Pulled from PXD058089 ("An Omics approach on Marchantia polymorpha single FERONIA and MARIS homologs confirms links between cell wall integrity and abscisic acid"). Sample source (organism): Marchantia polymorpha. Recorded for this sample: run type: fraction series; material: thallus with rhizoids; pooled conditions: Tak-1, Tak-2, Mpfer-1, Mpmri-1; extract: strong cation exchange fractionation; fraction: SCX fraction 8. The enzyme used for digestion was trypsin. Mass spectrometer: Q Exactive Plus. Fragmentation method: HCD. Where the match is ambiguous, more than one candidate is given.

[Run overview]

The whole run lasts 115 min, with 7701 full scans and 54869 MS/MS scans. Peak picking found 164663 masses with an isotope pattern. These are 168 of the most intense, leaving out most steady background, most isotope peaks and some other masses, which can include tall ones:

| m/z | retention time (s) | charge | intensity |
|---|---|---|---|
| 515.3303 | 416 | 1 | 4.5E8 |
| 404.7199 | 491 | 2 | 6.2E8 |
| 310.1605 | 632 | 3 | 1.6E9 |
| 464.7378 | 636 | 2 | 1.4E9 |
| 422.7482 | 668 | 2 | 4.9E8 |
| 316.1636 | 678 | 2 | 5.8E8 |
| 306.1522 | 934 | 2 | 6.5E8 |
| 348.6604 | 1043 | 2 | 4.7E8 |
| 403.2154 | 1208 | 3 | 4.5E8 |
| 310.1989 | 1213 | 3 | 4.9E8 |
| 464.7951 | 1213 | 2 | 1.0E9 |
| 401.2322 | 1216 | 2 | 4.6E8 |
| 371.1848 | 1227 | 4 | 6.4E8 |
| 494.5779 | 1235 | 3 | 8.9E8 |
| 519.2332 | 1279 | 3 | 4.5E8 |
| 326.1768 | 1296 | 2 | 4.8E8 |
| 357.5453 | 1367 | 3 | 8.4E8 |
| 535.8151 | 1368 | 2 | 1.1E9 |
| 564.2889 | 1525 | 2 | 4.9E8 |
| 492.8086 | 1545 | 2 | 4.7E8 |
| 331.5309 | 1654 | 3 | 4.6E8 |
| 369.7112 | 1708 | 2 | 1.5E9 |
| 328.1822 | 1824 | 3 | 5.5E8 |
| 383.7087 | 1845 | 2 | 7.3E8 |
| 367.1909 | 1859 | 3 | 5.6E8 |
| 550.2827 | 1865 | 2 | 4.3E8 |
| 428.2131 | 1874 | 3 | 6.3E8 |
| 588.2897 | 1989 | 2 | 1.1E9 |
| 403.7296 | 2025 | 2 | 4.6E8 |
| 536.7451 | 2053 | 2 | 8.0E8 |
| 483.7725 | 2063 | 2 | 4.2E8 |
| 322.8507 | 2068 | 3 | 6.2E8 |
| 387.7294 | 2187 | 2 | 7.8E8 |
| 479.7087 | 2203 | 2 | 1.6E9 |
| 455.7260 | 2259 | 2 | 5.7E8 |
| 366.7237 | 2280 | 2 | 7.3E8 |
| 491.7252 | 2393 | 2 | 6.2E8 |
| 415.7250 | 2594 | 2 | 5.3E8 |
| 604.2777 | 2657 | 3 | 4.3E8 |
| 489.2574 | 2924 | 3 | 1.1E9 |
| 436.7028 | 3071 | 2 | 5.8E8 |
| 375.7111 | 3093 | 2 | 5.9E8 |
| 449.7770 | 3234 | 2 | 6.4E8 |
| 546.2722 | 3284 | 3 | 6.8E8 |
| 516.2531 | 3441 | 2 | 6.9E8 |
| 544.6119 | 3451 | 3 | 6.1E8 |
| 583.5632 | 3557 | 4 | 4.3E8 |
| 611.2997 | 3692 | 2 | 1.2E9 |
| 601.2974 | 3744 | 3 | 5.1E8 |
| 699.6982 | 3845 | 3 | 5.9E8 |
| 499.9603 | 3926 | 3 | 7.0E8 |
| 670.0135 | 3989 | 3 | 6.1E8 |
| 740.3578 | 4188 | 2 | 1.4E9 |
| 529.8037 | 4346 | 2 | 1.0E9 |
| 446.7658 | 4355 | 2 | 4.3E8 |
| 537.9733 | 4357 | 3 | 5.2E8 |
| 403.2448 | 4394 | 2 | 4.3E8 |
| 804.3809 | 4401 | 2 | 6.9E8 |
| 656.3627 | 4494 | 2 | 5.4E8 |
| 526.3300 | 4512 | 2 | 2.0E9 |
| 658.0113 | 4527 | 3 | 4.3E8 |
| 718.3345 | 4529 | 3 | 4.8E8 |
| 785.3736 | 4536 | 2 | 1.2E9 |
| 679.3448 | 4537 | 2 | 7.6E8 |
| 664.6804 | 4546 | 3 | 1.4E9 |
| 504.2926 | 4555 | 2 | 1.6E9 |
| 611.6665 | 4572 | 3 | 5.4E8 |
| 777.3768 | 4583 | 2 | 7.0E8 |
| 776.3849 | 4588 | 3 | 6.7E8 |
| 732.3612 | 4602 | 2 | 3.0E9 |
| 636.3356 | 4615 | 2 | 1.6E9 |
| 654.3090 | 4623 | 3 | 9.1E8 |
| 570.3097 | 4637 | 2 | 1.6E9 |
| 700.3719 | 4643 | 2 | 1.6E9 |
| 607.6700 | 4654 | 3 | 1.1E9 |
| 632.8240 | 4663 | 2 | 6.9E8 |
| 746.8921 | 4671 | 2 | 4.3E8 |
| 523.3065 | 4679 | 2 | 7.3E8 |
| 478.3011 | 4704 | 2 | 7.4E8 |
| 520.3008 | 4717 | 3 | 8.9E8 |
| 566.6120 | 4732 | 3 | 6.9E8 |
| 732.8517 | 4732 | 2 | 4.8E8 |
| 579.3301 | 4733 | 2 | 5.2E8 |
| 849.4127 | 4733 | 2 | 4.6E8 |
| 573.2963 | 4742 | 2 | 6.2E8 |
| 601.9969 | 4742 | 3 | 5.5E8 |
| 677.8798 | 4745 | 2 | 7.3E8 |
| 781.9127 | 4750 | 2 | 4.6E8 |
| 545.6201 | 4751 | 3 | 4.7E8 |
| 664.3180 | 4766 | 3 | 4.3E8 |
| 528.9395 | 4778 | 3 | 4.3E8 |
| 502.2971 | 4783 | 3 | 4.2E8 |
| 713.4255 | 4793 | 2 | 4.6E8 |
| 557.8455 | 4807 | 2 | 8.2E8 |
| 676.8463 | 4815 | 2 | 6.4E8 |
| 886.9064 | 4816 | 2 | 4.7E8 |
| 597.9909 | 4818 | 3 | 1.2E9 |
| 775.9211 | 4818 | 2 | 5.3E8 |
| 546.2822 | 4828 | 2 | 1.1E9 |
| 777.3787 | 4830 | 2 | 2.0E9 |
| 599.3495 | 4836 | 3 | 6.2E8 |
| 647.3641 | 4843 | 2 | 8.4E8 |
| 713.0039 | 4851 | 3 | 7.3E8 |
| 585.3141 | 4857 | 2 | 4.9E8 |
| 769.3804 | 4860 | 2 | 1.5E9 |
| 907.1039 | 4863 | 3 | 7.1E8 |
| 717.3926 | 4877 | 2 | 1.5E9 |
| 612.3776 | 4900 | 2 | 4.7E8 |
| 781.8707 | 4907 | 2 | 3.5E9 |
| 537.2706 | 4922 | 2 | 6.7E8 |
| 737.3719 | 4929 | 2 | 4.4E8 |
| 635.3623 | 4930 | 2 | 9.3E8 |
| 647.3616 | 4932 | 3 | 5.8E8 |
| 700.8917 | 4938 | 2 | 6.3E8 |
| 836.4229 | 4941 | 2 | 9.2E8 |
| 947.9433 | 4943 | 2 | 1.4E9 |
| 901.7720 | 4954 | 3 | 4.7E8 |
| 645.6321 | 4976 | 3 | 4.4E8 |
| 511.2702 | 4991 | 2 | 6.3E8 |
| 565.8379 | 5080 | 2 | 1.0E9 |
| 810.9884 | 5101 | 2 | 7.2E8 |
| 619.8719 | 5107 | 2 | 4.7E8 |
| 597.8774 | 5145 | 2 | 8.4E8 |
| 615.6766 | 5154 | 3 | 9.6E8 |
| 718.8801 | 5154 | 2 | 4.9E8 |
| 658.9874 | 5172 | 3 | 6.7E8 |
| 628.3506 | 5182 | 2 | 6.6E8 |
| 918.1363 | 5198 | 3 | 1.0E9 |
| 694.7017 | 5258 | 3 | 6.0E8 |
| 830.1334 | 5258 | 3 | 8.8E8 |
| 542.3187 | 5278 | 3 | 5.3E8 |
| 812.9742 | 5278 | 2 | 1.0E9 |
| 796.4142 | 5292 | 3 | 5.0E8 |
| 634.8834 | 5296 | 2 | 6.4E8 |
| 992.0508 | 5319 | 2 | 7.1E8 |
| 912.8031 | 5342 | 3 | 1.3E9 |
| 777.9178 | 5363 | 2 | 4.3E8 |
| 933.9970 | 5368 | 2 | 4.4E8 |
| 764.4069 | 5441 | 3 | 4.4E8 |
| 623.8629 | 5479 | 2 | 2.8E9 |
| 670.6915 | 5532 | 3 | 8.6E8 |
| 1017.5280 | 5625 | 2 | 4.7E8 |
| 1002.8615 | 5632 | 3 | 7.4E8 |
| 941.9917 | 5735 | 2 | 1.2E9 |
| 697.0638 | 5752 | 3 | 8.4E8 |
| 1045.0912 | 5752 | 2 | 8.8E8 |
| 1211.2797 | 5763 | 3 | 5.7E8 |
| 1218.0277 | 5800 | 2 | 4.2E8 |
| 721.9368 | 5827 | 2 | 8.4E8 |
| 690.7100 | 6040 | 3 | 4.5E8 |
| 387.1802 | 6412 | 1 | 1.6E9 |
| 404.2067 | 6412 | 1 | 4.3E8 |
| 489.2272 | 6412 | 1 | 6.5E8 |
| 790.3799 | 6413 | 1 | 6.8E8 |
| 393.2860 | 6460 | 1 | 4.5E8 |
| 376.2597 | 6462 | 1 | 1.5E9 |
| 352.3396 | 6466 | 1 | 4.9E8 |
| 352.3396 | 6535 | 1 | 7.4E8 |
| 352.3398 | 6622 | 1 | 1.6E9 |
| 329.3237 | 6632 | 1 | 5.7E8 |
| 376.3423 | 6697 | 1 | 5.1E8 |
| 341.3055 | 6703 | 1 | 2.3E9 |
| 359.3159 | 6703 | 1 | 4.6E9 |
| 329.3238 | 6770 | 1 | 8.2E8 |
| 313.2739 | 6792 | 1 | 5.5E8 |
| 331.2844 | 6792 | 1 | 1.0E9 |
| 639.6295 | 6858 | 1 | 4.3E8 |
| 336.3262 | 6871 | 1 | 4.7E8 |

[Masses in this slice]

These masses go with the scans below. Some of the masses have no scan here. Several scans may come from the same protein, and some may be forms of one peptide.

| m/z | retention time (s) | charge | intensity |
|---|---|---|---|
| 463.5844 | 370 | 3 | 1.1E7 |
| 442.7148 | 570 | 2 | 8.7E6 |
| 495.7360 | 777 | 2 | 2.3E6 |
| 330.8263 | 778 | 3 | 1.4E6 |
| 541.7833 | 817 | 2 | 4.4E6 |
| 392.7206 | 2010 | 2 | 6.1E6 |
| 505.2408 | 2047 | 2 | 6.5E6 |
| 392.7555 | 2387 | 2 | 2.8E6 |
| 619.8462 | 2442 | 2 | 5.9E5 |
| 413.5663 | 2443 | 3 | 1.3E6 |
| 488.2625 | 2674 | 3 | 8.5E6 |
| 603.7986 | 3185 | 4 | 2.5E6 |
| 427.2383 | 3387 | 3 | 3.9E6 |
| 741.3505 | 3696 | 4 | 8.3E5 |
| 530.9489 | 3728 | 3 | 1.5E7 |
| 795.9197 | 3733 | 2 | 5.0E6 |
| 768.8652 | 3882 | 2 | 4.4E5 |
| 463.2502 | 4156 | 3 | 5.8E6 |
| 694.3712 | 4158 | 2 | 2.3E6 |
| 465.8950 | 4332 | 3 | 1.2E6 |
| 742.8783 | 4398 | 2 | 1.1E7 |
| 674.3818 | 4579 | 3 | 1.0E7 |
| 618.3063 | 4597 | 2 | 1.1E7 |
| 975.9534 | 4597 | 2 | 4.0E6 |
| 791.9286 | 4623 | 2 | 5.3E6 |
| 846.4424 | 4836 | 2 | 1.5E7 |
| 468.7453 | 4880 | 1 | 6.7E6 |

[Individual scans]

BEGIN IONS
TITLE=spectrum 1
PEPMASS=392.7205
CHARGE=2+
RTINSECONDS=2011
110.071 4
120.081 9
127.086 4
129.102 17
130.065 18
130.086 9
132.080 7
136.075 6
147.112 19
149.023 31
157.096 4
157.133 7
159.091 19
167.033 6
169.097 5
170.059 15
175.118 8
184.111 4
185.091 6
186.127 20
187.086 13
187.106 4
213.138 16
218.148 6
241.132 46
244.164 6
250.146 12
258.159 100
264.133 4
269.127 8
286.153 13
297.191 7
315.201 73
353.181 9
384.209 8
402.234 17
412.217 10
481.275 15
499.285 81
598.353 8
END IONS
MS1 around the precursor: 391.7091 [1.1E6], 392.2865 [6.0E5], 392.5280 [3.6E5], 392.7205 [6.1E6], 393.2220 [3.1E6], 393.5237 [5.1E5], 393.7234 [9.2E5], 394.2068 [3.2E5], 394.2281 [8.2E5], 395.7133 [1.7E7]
Assigned peaks: {"147.112": "y1 +K", "218.148": "y2 +A", "315.201": "y3 +P", "402.234": "y4 +S", "499.285": "y5 +P", "250.146": "y5++", "598.353": "y6 +V", "286.153": "b2 +WV", "129.102": "y1-H2O", "130.086": "y1-NH3", "297.191": "y3-H2O", "481.275": "y5-H2O", "258.159": "a2", "384.209": "p-NH3++", "157.096": "internal-PS-CO", "169.097": "internal-PA", "185.091": "internal-PS", "353.181": "internal-PSPA", "159.091": "imm(W)"}
Sequence: WVPSPAK
Confidence in the match: 0.99

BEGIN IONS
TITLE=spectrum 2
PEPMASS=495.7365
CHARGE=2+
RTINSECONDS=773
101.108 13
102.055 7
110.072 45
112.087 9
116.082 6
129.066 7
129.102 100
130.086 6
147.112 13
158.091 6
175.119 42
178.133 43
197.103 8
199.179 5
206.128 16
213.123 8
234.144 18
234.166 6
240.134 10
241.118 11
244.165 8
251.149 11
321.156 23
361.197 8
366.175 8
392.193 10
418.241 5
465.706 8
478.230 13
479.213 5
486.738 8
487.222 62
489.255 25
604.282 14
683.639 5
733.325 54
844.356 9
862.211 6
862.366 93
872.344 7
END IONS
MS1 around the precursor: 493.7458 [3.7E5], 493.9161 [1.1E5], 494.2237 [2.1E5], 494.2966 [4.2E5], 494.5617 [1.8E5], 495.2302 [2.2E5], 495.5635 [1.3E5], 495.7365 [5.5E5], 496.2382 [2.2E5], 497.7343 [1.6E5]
Assigned peaks: {"175.119": "y1 +R", "361.197": "y2 +W", "489.255": "y3 +Q", "604.282": "y4 +D", "733.325": "y5 +E", "862.366": "y6 +E", "158.091": "y1-NH3", "844.356": "y6-H2O", "240.134": "b2-H2O", "241.118": "b2-NH3", "101.108": "a1", "487.222": "p-NH3++", "102.055": "imm(E)", "112.087": "imm(R-NH3)"}
Sequence: KEEDQWR
Confidence in the match: 0.99

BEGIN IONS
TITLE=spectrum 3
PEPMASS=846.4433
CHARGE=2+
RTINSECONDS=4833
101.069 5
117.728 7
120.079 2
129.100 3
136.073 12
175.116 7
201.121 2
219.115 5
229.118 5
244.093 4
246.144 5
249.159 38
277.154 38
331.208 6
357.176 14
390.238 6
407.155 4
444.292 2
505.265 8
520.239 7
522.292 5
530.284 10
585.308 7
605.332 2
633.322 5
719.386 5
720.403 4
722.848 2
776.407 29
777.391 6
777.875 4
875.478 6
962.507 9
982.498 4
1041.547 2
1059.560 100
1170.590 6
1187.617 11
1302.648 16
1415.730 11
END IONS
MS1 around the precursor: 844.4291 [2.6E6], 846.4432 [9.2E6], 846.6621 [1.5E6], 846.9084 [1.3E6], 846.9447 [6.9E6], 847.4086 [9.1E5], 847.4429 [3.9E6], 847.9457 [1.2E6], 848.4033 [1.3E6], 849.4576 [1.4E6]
Assigned peaks: {"175.116": "y1 +R", "331.208": "y3 +GV", "444.292": "y4 +I", "719.386": "y7 +GSM", "776.407": "y8 +G", "875.478": "y9 +V", "962.507": "y10 +S", "1059.560": "y11 +P", "530.284": "y11++", "1187.617": "y12 +Q", "1302.648": "y13 +D", "1415.730": "y14 +L", "277.154": "b2 +YI", "390.238": "b3 +L", "505.265": "b4 +D", "633.322": "b5 +Q", "1041.547": "y11-H2O", "1170.590": "y12-NH3", "585.308": "y12-H2O++", "249.159": "a2", "605.332": "a5", "229.118": "internal-LD", "244.093": "internal-DQ", "357.176": "internal-LDQ", "101.069": "imm(Q)", "136.073": "imm(Y)"}
Sequence: YILDQPSVGGSMIGVR
Confidence in the match: 0.99

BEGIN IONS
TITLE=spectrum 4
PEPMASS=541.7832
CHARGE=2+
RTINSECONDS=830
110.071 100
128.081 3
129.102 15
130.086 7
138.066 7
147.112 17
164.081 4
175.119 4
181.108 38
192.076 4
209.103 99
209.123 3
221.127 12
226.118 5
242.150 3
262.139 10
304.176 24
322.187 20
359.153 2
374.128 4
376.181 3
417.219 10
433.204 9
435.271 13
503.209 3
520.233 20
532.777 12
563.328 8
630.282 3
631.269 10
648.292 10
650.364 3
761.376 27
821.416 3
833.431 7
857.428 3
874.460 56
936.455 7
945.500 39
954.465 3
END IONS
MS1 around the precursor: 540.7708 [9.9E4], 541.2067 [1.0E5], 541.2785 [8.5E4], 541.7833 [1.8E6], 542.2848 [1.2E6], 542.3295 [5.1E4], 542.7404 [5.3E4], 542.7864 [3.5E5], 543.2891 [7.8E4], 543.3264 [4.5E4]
Assigned peaks: {"147.112": "y1 +K", "262.139": "y2 +D", "376.181": "y3 +N", "433.204": "y4 +G", "520.233": "y5 +S", "648.292": "y6 +Q", "761.376": "y7 +L", "874.460": "y8 +L", "945.500": "y9 +A", "209.103": "b2 +HA", "322.187": "b3 +L", "435.271": "b4 +L", "563.328": "b5 +Q", "650.364": "b6 +S", "821.416": "b8 +GN", "936.455": "b9 +D", "129.102": "y1-H2O", "130.086": "y1-NH3", "359.153": "y3-NH3", "503.209": "y5-NH3", "630.282": "y6-H2O", "631.269": "y6-NH3", "857.428": "y8-NH3", "304.176": "b3-H2O", "181.108": "a2", "532.777": "p-H2O++", "242.150": "internal-LQ", "374.128": "internal-SGND", "110.071": "imm(H)"}
Sequence: HALLQSGNDK
Confidence in the match: 0.99

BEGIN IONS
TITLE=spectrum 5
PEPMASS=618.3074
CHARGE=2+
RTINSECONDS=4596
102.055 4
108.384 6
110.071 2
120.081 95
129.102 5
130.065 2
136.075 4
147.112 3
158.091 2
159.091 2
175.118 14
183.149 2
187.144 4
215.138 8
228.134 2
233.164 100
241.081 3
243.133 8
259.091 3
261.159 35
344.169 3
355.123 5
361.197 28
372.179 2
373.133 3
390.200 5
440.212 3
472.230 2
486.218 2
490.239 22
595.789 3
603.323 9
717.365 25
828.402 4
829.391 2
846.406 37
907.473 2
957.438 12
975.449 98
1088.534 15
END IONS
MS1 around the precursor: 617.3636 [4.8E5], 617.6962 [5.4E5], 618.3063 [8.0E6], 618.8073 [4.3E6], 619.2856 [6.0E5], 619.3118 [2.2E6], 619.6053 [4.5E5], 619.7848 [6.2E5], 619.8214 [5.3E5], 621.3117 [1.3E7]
Assigned peaks: {"175.118": "y1 +R", "361.197": "y2 +W", "490.239": "y3 +E", "603.323": "y4 +I", "717.365": "y5 +N", "846.406": "y6 +E", "975.449": "y7 +E", "1088.534": "y8 +L", "261.159": "b2 +FL", "390.200": "b3 +E", "158.091": "y1-NH3", "344.169": "y2-NH3", "472.230": "y3-H2O", "828.402": "y6-H2O", "957.438": "y7-H2O", "233.164": "a2", "215.138": "internal-LE-CO", "228.134": "internal-NI", "241.081": "internal-EE-H2O", "243.133": "internal-LE", "259.091": "internal-EE", "355.123": "internal-EEN-H2O", "373.133": "internal-EEN", "486.218": "internal-LEEN", "102.055": "imm(E)", "120.081": "imm(F)", "159.091": "imm(W)"}
Sequence: FLEENIEWR
Confidence in the match: 0.99

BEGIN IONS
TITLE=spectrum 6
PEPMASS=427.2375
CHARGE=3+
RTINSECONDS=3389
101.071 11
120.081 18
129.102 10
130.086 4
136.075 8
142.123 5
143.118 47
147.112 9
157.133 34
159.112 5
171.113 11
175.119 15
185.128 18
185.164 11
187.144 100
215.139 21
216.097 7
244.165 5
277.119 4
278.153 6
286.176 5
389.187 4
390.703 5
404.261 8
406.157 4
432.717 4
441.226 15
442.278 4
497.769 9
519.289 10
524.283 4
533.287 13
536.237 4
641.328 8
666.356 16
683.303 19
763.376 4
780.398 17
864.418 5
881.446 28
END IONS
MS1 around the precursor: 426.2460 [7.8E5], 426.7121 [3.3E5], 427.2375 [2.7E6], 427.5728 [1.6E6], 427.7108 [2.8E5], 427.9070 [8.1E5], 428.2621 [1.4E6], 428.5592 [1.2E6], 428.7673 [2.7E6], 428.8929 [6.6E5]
Assigned peaks: {"175.119": "y1 +R", "404.261": "y3 +TK", "519.289": "y4 +D", "666.356": "y5 +F", "780.398": "y6 +N", "390.703": "y6++", "881.446": "y7 +T", "441.226": "y7++", "497.769": "y8++ +L", "533.287": "y9++ +A", "215.139": "b2 +TL", "286.176": "b3 +A", "763.376": "y6-NH3", "864.418": "y7-NH3", "432.717": "y7-NH3++", "524.283": "y9-H2O++", "187.144": "a2", "157.133": "internal-LA-CO", "185.128": "internal-LA", "216.097": "internal-TN", "120.081": "imm(F)"}
Sequence: TLALTNFDTKR
Confidence in the match: 0.99

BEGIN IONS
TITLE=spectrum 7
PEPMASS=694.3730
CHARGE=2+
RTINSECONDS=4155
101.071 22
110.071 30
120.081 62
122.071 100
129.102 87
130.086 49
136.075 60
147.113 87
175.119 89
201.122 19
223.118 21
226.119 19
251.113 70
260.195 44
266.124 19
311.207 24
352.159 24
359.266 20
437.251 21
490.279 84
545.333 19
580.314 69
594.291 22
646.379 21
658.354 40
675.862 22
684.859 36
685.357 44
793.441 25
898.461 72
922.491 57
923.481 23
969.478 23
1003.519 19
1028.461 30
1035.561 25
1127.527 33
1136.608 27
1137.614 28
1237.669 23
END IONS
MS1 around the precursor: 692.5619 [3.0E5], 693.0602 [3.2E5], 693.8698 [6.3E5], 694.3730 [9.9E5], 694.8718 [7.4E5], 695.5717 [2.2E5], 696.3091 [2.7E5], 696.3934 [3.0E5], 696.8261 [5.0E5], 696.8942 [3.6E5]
Assigned peaks: {"175.119": "y1 +R", "490.279": "y4 +AMI", "1003.519": "y9", "580.314": "y10++ +R", "898.461": "b8", "201.122": "a2"}
Sequence: IDRDLAVDAMIR
Confidence in the match: 0.90

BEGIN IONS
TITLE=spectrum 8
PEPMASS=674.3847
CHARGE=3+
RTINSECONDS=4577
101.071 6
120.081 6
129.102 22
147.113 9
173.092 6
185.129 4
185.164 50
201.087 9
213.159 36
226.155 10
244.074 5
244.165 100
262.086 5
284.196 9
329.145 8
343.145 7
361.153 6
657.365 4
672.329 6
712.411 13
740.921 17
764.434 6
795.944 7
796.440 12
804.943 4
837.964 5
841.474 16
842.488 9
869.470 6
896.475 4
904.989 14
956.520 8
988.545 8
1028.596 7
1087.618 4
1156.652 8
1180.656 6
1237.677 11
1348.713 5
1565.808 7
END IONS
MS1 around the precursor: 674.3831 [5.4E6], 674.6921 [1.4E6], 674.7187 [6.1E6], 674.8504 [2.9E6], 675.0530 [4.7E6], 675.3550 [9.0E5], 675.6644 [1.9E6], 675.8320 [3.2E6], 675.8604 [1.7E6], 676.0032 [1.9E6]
Assigned peaks: {"147.113": "y1 +K", "244.165": "y2 +P", "842.488": "y7", "1028.596": "y9 +SV", "1156.652": "y10 +Q", "712.411": "y13++ +PGI", "740.921": "y14++ +G", "804.943": "y15++ +Q", "869.470": "y16++ +E", "904.989": "y17++ +A", "213.159": "b2 +VL", "284.196": "b3 +A", "129.102": "y1-H2O", "226.155": "y2-H2O", "795.944": "y15-H2O++", "796.440": "y15-NH3++", "896.475": "y17-NH3++", "185.164": "a2", "173.092": "internal-AE-CO", "185.129": "internal-LA", "201.087": "internal-AE", "329.145": "internal-AEQ", "101.071": "imm(Q)"}
Sequence: VLAEQGPGIQSVELLKDPK
Confidence in the match: 0.90

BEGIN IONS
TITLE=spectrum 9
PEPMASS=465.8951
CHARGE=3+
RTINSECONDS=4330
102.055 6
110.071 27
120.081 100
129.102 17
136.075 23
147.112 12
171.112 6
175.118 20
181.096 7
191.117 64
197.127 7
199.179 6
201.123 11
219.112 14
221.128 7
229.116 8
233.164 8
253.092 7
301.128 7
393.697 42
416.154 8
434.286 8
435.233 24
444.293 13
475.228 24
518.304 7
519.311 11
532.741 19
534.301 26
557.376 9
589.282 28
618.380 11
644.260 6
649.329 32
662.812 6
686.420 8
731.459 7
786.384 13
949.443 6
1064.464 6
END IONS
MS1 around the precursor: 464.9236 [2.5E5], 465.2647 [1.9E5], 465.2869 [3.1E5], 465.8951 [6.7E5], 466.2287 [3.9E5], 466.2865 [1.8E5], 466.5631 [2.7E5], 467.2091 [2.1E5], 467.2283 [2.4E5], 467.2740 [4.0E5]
Assigned peaks: {"175.118": "y1 +R", "435.233": "y3 +PY", "534.301": "y4 +V", "649.329": "y5 +D", "786.384": "y6 +H", "393.697": "y6++", "949.443": "y7 +Y", "475.228": "y7++", "532.741": "y8++ +D", "589.282": "y9++ +L", "662.812": "y10++ +F", "219.112": "b2 +AF", "191.117": "a2", "197.127": "internal-VP", "201.123": "internal-LD-CO", "229.116": "internal-LD", "253.092": "internal-HD", "301.128": "internal-YH", "416.154": "internal-DYH", "110.071": "imm(H)", "120.081": "imm(F)", "136.075": "imm(Y)"}
Sequence: AFLDYHDVPYR
Confidence in the match: 0.99

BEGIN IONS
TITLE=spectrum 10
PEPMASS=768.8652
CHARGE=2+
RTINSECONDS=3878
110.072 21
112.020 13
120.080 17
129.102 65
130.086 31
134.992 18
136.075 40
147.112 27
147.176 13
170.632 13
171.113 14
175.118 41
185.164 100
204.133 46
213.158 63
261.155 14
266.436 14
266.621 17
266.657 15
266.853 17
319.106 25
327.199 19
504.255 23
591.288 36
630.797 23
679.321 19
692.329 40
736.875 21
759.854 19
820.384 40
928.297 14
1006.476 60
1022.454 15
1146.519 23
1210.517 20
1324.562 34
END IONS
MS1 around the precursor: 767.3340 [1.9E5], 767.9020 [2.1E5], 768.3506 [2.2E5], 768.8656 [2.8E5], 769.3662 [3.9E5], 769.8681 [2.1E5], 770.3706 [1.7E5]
Assigned peaks: {"147.112": "y1 +K", "204.133": "y2 +G", "504.255": "y5 +GGW", "591.288": "y6 +S", "692.329": "y7 +T", "820.384": "y8 +Q", "1006.476": "y9 +W", "1210.517": "y11 +GM[+15.9949]", "1324.562": "y12 +N", "213.158": "b2 +VI", "327.199": "b3 +N", "129.102": "y1-H2O", "130.086": "y1-NH3", "1146.519": "y11-CH4SO", "185.164": "a2", "759.854": "p-H2O++", "319.106": "internal-NGM[+15.9949]"}
Sequence: VINGM[+15.9949]WQTSGGWGK
Confidence in the match: 0.99

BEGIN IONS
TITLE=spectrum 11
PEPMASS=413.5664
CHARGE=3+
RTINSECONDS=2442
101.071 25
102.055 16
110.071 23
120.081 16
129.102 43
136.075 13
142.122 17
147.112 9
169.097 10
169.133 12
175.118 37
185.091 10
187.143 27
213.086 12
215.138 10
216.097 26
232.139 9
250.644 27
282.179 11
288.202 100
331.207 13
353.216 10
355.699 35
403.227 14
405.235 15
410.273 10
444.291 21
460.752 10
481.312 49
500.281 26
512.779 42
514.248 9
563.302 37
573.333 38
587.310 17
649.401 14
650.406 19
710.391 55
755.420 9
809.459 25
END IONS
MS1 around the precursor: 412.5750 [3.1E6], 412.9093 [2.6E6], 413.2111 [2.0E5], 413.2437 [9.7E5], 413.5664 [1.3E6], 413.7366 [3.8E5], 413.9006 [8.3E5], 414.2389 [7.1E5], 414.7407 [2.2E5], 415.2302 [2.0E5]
Assigned peaks: {"175.118": "y1 +R", "232.139": "y2 +G", "331.207": "y3 +V", "444.291": "y4 +I", "573.333": "y5 +E", "710.391": "y6 +H", "355.699": "y6++", "809.459": "y7 +V", "405.235": "y7++", "512.779": "y9++ +SQ", "563.302": "y10++ +T", "215.138": "b2 +LT", "460.752": "y8-NH3++", "187.143": "a2", "216.097": "internal-SQ", "101.071": "imm(Q)", "102.055": "imm(E)", "110.071": "imm(H)"}
Sequence: LTSQVHEIVGR
Confidence in the match: 0.99
Looks chimeric with: KPLAAPASPDIR (3+), giving y2 288.202, y3 403.227, b4 410.273, b5 481.312, y4 500.281, y5 587.310, b7 649.401

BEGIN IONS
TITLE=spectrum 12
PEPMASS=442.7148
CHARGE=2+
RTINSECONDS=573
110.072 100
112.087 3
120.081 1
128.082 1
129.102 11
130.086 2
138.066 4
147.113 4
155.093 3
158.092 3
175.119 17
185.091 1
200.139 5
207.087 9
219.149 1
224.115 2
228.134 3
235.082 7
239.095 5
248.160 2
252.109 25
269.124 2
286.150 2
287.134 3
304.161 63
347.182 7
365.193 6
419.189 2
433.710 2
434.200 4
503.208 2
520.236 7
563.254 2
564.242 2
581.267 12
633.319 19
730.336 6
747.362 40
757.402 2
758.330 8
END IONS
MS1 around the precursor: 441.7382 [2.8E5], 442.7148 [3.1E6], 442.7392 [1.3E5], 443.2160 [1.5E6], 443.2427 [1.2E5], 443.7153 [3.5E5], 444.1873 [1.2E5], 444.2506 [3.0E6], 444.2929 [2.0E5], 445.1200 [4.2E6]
Assigned peaks: {"175.119": "y1 +R", "304.161": "y2 +E", "419.189": "y3 +D", "520.236": "y4 +T", "633.319": "y5 +I", "747.362": "y6 +N", "252.109": "b2 +HN", "365.193": "b3 +I", "581.267": "b5 +TD", "158.092": "y1-NH3", "286.150": "y2-H2O", "287.134": "y2-NH3", "503.208": "y4-NH3", "730.336": "y6-NH3", "235.082": "b2-NH3", "347.182": "b3-H2O", "563.254": "b5-H2O", "564.242": "b5-NH3", "224.115": "a2", "433.710": "p-H2O++", "434.200": "p-NH3++", "200.139": "internal-NI-CO", "228.134": "internal-NI", "110.072": "imm(H)", "112.087": "imm(R-NH3)"}
Sequence: HNITDER
Confidence in the match: 0.99

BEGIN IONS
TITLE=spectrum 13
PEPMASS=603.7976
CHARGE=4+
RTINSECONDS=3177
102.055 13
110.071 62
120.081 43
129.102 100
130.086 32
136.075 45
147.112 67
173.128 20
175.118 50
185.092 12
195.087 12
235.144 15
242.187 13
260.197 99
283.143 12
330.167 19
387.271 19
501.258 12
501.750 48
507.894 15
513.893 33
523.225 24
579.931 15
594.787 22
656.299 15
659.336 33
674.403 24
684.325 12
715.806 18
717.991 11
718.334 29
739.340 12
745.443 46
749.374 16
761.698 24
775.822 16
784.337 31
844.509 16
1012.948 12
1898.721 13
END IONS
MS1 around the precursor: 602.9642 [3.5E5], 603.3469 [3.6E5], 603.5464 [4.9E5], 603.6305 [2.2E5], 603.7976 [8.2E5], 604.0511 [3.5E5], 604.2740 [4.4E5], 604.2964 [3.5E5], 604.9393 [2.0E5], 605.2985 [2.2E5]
Assigned peaks: {"147.112": "y1 +K", "260.197": "y2 +L", "674.403": "y6", "745.443": "y7 +A", "844.509": "y8 +V", "761.698": "y22+++", "656.299": "b7", "715.806": "b14++", "784.337": "b15++ +H", "523.225": "b15+++", "579.931": "b17+++ +VA", "717.991": "b21+++", "129.102": "y1-H2O", "130.086": "y1-NH3", "242.187": "y2-H2O", "775.822": "b15-NH3++", "185.092": "internal-PS", "102.055": "imm(E)", "110.071": "imm(H)"}
Sequence: KPSDGNGEAEKDDSHVASVLDLK via the M+1 peak
Confidence in the match: 0.90

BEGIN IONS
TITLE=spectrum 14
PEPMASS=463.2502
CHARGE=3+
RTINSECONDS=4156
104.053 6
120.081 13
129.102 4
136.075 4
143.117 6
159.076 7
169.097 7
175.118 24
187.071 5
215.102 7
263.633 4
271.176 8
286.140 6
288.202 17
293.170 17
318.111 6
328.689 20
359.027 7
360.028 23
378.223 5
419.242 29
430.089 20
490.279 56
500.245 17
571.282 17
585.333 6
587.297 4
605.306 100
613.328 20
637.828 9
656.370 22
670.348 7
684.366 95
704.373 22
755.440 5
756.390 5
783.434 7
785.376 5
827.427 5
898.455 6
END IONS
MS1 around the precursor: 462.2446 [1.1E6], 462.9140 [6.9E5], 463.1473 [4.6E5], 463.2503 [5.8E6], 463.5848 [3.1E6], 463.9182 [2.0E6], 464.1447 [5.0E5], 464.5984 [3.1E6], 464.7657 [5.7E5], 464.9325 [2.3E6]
Same neutral mass as scan 7, in a different charge state and at about the same time. Recurring here: that scan's b8, y1 and y4.
Assigned peaks: {"175.118": "y1 +R", "288.202": "y2 +I", "419.242": "y3 +M", "490.279": "y4 +A", "605.306": "y5 +D", "704.373": "y6 +V", "637.828": "y11++", "500.245": "b4", "613.328": "b5 +L", "684.366": "b6 +A", "783.434": "b7 +V", "898.455": "b8 +D", "271.176": "y2-NH3", "587.297": "y5-H2O", "585.333": "a5", "656.370": "a6", "755.440": "a7", "159.076": "internal-DA-CO", "187.071": "internal-DA", "215.102": "internal-VD", "286.140": "internal-AVD", "318.111": "internal-DAM", "104.053": "imm(M)"}
Sequence: IDRDLAVDAMIR
Confidence in the match: 0.99

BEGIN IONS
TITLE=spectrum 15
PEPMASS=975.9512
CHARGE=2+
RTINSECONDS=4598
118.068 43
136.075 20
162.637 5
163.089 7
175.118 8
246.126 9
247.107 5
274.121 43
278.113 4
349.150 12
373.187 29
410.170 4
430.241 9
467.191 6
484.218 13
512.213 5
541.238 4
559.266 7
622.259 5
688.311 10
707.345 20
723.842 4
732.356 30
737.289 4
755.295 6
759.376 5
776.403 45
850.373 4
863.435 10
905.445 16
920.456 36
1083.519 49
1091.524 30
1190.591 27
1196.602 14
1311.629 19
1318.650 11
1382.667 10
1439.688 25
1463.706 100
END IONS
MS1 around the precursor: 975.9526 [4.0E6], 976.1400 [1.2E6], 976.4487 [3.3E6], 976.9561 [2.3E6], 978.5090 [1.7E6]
Assigned peaks: {"175.118": "y1 +R", "430.241": "y4 +GPT", "707.345": "y7 +GGY", "863.435": "y9 +GV", "920.456": "y10 +G", "1083.519": "y11 +Y", "1196.602": "y12 +I", "1311.629": "y13 +D", "1382.667": "y14 +A", "1439.688": "y15 +G", "349.150": "b4", "512.213": "b5 +Y", "755.295": "b8 +GAD", "274.121": "b3-H2O", "622.259": "b7-H2O", "737.289": "b8-H2O", "850.373": "b9-H2O", "484.218": "a5", "278.113": "internal-GYG", "136.075": "imm(Y)"}
Sequence: AGYGYGADIYGGVGGYGPTR
Confidence in the match: 0.99

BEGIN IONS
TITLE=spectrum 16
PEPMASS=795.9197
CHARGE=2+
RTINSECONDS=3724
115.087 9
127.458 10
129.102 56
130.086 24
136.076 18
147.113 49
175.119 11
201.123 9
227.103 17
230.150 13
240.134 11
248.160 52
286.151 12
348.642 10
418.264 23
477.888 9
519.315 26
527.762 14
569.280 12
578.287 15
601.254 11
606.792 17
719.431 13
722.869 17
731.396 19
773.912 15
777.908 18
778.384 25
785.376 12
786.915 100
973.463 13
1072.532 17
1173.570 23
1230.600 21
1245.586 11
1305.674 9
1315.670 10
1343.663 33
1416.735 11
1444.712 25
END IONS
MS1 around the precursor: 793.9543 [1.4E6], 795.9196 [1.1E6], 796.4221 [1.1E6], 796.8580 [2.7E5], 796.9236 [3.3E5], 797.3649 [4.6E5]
Assigned peaks: {"147.113": "y1 +K", "248.160": "y2 +T", "418.264": "y4 +GL", "519.315": "y5 +T", "719.431": "y7 +TV", "1305.674": "y13", "731.396": "y14++ +R", "286.151": "b2 +ER", "601.254": "b5 +GEE", "785.376": "b7 +LA", "973.463": "b9 +ST", "1072.532": "b10 +V", "1173.570": "b11 +T", "1230.600": "b12 +G", "1343.663": "b13 +L", "1444.712": "b14 +T", "722.869": "b14++", "129.102": "y1-H2O", "130.086": "y1-NH3", "230.150": "y2-H2O", "527.762": "b10-H2O++", "578.287": "b11-H2O++", "606.792": "b12-H2O++", "1416.735": "a14", "786.915": "p-H2O++", "201.123": "internal-TV"}
Sequence: ERGEELASTVTGLTK
Confidence in the match: 0.99

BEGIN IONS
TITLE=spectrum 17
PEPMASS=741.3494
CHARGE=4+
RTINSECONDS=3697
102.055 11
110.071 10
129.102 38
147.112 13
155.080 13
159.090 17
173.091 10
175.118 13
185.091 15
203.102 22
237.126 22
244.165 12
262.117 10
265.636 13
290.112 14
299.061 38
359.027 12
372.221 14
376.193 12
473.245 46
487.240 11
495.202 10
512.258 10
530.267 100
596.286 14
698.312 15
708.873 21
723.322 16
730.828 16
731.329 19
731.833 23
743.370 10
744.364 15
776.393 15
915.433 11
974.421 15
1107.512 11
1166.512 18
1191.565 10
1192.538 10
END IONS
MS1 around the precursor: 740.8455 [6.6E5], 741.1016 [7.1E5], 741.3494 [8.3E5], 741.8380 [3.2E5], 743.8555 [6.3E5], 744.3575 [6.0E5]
Assigned peaks: {"175.118": "y1 +R", "376.193": "y4 +GSG", "473.245": "y5 +P", "237.126": "y5++", "530.267": "y6 +G", "265.636": "y6++", "743.370": "y9 +GGV", "915.433": "y11 +N[+0.9840]G", "744.364": "b7", "1166.512": "b22++", "512.258": "y6-H2O", "1192.538": "y24-H2O++", "155.080": "internal-GP", "102.055": "imm(E)", "159.090": "imm(W)"}
Sequence: KSSQQGQLDEWDGKLESEN[+0.9840]GGGVGPGSGR via the M+2 peak
Confidence in the match: 0.80
Alternatives: KSSQQGQLDEWDGKLESENGGGVGPGSGR via the M+3 peak 0.10
The 1 Da shift has two readings: isotope or deamidation.

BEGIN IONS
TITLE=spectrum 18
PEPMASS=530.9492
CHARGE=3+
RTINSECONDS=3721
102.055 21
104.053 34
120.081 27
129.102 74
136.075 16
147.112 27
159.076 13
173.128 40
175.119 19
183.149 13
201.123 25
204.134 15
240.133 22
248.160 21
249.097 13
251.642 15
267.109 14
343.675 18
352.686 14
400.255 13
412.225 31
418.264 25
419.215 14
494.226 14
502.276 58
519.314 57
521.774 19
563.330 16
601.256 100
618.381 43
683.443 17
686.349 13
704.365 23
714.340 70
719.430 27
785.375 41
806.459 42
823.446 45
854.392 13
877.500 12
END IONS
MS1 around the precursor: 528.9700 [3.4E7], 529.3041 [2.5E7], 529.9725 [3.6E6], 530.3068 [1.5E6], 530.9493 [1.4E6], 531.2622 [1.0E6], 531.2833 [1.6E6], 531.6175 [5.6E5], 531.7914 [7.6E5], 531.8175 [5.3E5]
The same neutral mass as scan 16, in a different charge state and at about the same time. The peaks in common include that scan's b5, b7, y1, y2, y4, y5 and y7.
Assigned peaks: {"147.112": "y1 +K", "248.160": "y2 +T", "418.264": "y4 +GL", "519.314": "y5 +T", "618.381": "y6 +V", "719.430": "y7 +T", "806.459": "y8 +S", "877.500": "y9 +A", "601.256": "b5", "714.340": "b6 +L", "785.375": "b7 +A", "129.102": "y1-H2O", "400.255": "y4-H2O", "201.123": "y4-NH3++", "854.392": "b8-H2O", "102.055": "a1", "686.349": "a6", "159.076": "internal-AS"}
Sequence: ERGEELASTVTGLTK
Confidence in the match: 0.99

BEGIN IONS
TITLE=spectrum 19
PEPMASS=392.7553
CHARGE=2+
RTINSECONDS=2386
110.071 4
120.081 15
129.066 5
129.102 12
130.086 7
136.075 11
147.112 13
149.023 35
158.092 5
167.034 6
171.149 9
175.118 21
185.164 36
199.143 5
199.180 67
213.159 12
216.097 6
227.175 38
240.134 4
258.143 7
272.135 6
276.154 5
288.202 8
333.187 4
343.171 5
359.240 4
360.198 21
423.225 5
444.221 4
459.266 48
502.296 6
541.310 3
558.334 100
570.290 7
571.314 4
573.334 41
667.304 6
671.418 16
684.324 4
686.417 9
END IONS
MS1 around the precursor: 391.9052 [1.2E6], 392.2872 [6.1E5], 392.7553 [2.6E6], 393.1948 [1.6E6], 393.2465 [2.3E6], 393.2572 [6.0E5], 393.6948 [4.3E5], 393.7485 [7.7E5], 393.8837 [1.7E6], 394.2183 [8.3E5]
Assigned peaks: {"175.118": "y1 +R", "360.198": "y3 +AN", "459.266": "y4 +V", "558.334": "y5 +V", "671.418": "y6 +L", "227.175": "b2 +LL", "158.092": "y1-NH3", "272.135": "y2-NH3", "343.171": "y3-NH3", "541.310": "y5-NH3", "199.180": "a2", "171.149": "internal-VV-CO", "185.164": "internal-LV-CO", "199.143": "internal-VV", "213.159": "internal-LV"}
Sequence: LLVVANR
Confidence in the match: 0.85
Alternatives: IIVVNAR 0.10
Different peptides fit this precursor.

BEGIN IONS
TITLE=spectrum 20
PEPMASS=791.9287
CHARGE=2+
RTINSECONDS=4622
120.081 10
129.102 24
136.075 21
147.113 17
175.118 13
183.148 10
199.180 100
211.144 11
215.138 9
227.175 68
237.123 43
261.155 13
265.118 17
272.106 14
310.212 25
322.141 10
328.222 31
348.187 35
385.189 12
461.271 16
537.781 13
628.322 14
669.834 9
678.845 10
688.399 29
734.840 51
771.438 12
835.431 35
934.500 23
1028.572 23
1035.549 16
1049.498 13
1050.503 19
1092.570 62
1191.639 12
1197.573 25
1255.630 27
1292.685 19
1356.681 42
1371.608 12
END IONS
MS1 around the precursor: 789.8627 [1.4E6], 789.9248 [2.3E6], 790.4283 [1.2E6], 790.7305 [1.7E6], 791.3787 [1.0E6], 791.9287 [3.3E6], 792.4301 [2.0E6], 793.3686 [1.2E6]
Assigned peaks: {"147.113": "y1 +K", "261.155": "y2 +N", "348.187": "y3 +S", "461.271": "y4 +L", "688.399": "y7 +GGL", "835.431": "y8 +M[+15.9949]", "934.500": "y9 +V", "1035.549": "y10 +T", "1092.570": "y11 +G", "1255.630": "y12 +Y", "628.322": "y12++", "1356.681": "y13 +T", "678.845": "y13++", "227.175": "b2 +LI", "328.222": "b3 +T", "129.102": "y1-H2O", "771.438": "y8-CH4SO", "1028.572": "y11-CH4SO", "537.781": "y11-H2O++", "1191.639": "y12-CH4SO", "1292.685": "y13-CH4SO", "669.834": "y13-H2O++", "310.212": "b3-H2O", "199.180": "a2", "215.138": "internal-IT", "237.123": "internal-TY-CO", "265.118": "internal-TY", "322.141": "internal-TYG", "136.075": "imm(Y)"}
Sequence: LITYGTVM[+15.9949]GGLLSNK
Confidence in the match: 0.99

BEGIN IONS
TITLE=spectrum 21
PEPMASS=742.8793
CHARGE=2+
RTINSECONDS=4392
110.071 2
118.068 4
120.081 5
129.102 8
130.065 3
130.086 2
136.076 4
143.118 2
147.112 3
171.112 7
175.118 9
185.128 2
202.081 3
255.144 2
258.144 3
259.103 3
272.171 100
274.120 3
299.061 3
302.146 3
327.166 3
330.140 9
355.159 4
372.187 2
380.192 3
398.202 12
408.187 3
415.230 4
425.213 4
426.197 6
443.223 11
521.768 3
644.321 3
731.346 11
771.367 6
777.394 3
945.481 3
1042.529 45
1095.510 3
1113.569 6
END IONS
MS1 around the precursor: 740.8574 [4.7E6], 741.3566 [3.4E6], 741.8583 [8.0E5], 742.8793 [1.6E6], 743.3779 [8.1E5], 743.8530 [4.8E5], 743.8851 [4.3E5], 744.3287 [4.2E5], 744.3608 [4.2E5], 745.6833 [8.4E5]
Assigned peaks: {"175.118": "y1 +R", "272.171": "y2 +P", "731.346": "y6", "945.481": "y8 +TI", "1042.529": "y9 +P", "521.768": "y9++", "1113.569": "y10 +A", "171.112": "b2 +LG", "258.144": "b3 +S", "372.187": "b4 +N", "443.223": "b5 +A", "255.144": "y2-NH3", "355.159": "b4-NH3", "425.213": "b5-H2O", "426.197": "b5-NH3", "143.118": "a2", "415.230": "a5", "202.081": "internal-SN", "259.103": "internal-GSN", "274.120": "internal-SW", "330.140": "internal-GSNA"}
Sequence: LGSNAPTISWADPR
Confidence in the match: 0.99

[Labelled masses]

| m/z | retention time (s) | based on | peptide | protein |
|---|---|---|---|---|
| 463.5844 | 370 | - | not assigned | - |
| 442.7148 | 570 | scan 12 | HNITDER | Prostaglandin E synthase 2 (A0A176WRG5) |
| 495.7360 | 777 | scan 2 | KEEDQWR | Prostaglandin E synthase 2 (A0A176WRG5) |
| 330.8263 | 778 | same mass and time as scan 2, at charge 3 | KEEDQWR | Prostaglandin E synthase 2 (A0A176WRG5) |
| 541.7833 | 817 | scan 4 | HALLQSGNDK | NADP-dependent oxidoreductase domain-containing protein (A0AAF6BVT6) |
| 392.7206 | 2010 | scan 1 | WVPSPAK | NADP-dependent oxidoreductase domain-containing protein (A0AAF6BVT6) |
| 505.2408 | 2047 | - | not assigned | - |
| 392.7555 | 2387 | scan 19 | LLVVANR | alpha,alpha-trehalose-phosphate synthase (UDP-forming) (A0A176WC08) |
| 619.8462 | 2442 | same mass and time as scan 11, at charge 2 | LTSQVHEIVGR | alpha,alpha-trehalose-phosphate synthase (UDP-forming) (A0A176WC08) |
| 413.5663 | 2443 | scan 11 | LTSQVHEIVGR | alpha,alpha-trehalose-phosphate synthase (UDP-forming) (A0A176WC08) |
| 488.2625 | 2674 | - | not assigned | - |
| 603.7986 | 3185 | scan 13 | KPSDGNGEAEKDDSHVASVLDLK via the M+1 peak | alpha,alpha-trehalose-phosphate synthase (UDP-forming) (A0A176WC08) |
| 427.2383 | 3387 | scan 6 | TLALTNFDTKR | NADP-dependent oxidoreductase domain-containing protein (A0AAF6BVT6) |
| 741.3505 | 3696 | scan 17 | KSSQQGQLDEWDGKLESEN[+0.9840]GGGVGPGSGR via the M+2 peak (uncertain) | alpha,alpha-trehalose-phosphate synthase (UDP-forming) (A0A176WC08) |
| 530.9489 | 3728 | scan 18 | ERGEELASTVTGLTK | NADP-dependent oxidoreductase domain-containing protein (A0AAF6BVT6) |
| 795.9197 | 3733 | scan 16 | ERGEELASTVTGLTK | NADP-dependent oxidoreductase domain-containing protein (A0AAF6BVT6) |
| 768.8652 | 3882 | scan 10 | VINGM[+15.9949]WQTSGGWGK | NADP-dependent oxidoreductase domain-containing protein (A0AAF6BVT6) |
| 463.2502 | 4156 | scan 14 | IDRDLAVDAMIR | NADP-dependent oxidoreductase domain-containing protein (A0AAF6BVT6) |
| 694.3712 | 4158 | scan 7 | IDRDLAVDAMIR | NADP-dependent oxidoreductase domain-containing protein (A0AAF6BVT6) |
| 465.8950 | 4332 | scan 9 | AFLDYHDVPYR | Prostaglandin E synthase 2 (A0A176WRG5) |
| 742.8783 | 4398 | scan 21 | LGSNAPTISWADPR | RRM domain-containing protein (A0A176VJX5) |
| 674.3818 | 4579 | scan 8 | VLAEQGPGIQSVELLKDPK | RRM domain-containing protein (A0A176VJX5) |
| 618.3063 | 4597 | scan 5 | FLEENIEWR | alpha,alpha-trehalose-phosphate synthase (UDP-forming) (A0A176WC08) |
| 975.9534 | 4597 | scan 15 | AGYGYGADIYGGVGGYGPTR | RRM domain-containing protein (A0A176VJX5) |
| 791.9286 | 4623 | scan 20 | LITYGTVM[+15.9949]GGLLSNK | NADP-dependent oxidoreductase domain-containing protein (A0AAF6BVT6) |
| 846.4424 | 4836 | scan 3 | YILDQPSVGGSMIGVR | NADP-dependent oxidoreductase domain-containing protein (A0AAF6BVT6) |
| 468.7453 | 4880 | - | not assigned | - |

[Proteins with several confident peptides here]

- Scans 1, 3, 4, 6, 7, 10, 14, 16, 18 and 20: 8 peptides of NADP-dependent oxidoreductase domain-containing protein (Mp_7g03590, A0AAF6BVT6). These scans cover residues 58-67, 73-98, 130-151, 206-216, 256-270 and 331-346 of its 395 residues.
- Scans 2, 9 and 12: 3 peptides of Prostaglandin E synthase 2 (AXG93_1587s1130, A0A176WRG5). These scans cover residues 116-126, 181-187 and 249-255 of its 345 residues.
- Scans 5, 11, 13, 17 and 19: 5 peptides of alpha,alpha-trehalose-phosphate synthase (UDP-forming) (AXG93_4295s1380, A0A176WC08). These scans cover residues 141-169, 187-193, 479-487, 509-519 and 968-990 of its 1073 residues.
- Scans 8, 15 and 21: 3 peptides of RRM domain-containing protein (AXG93_154s1260, A0A176VJX5). These scans cover residues 316-334, 367-380 and 498-517 of its 602 residues.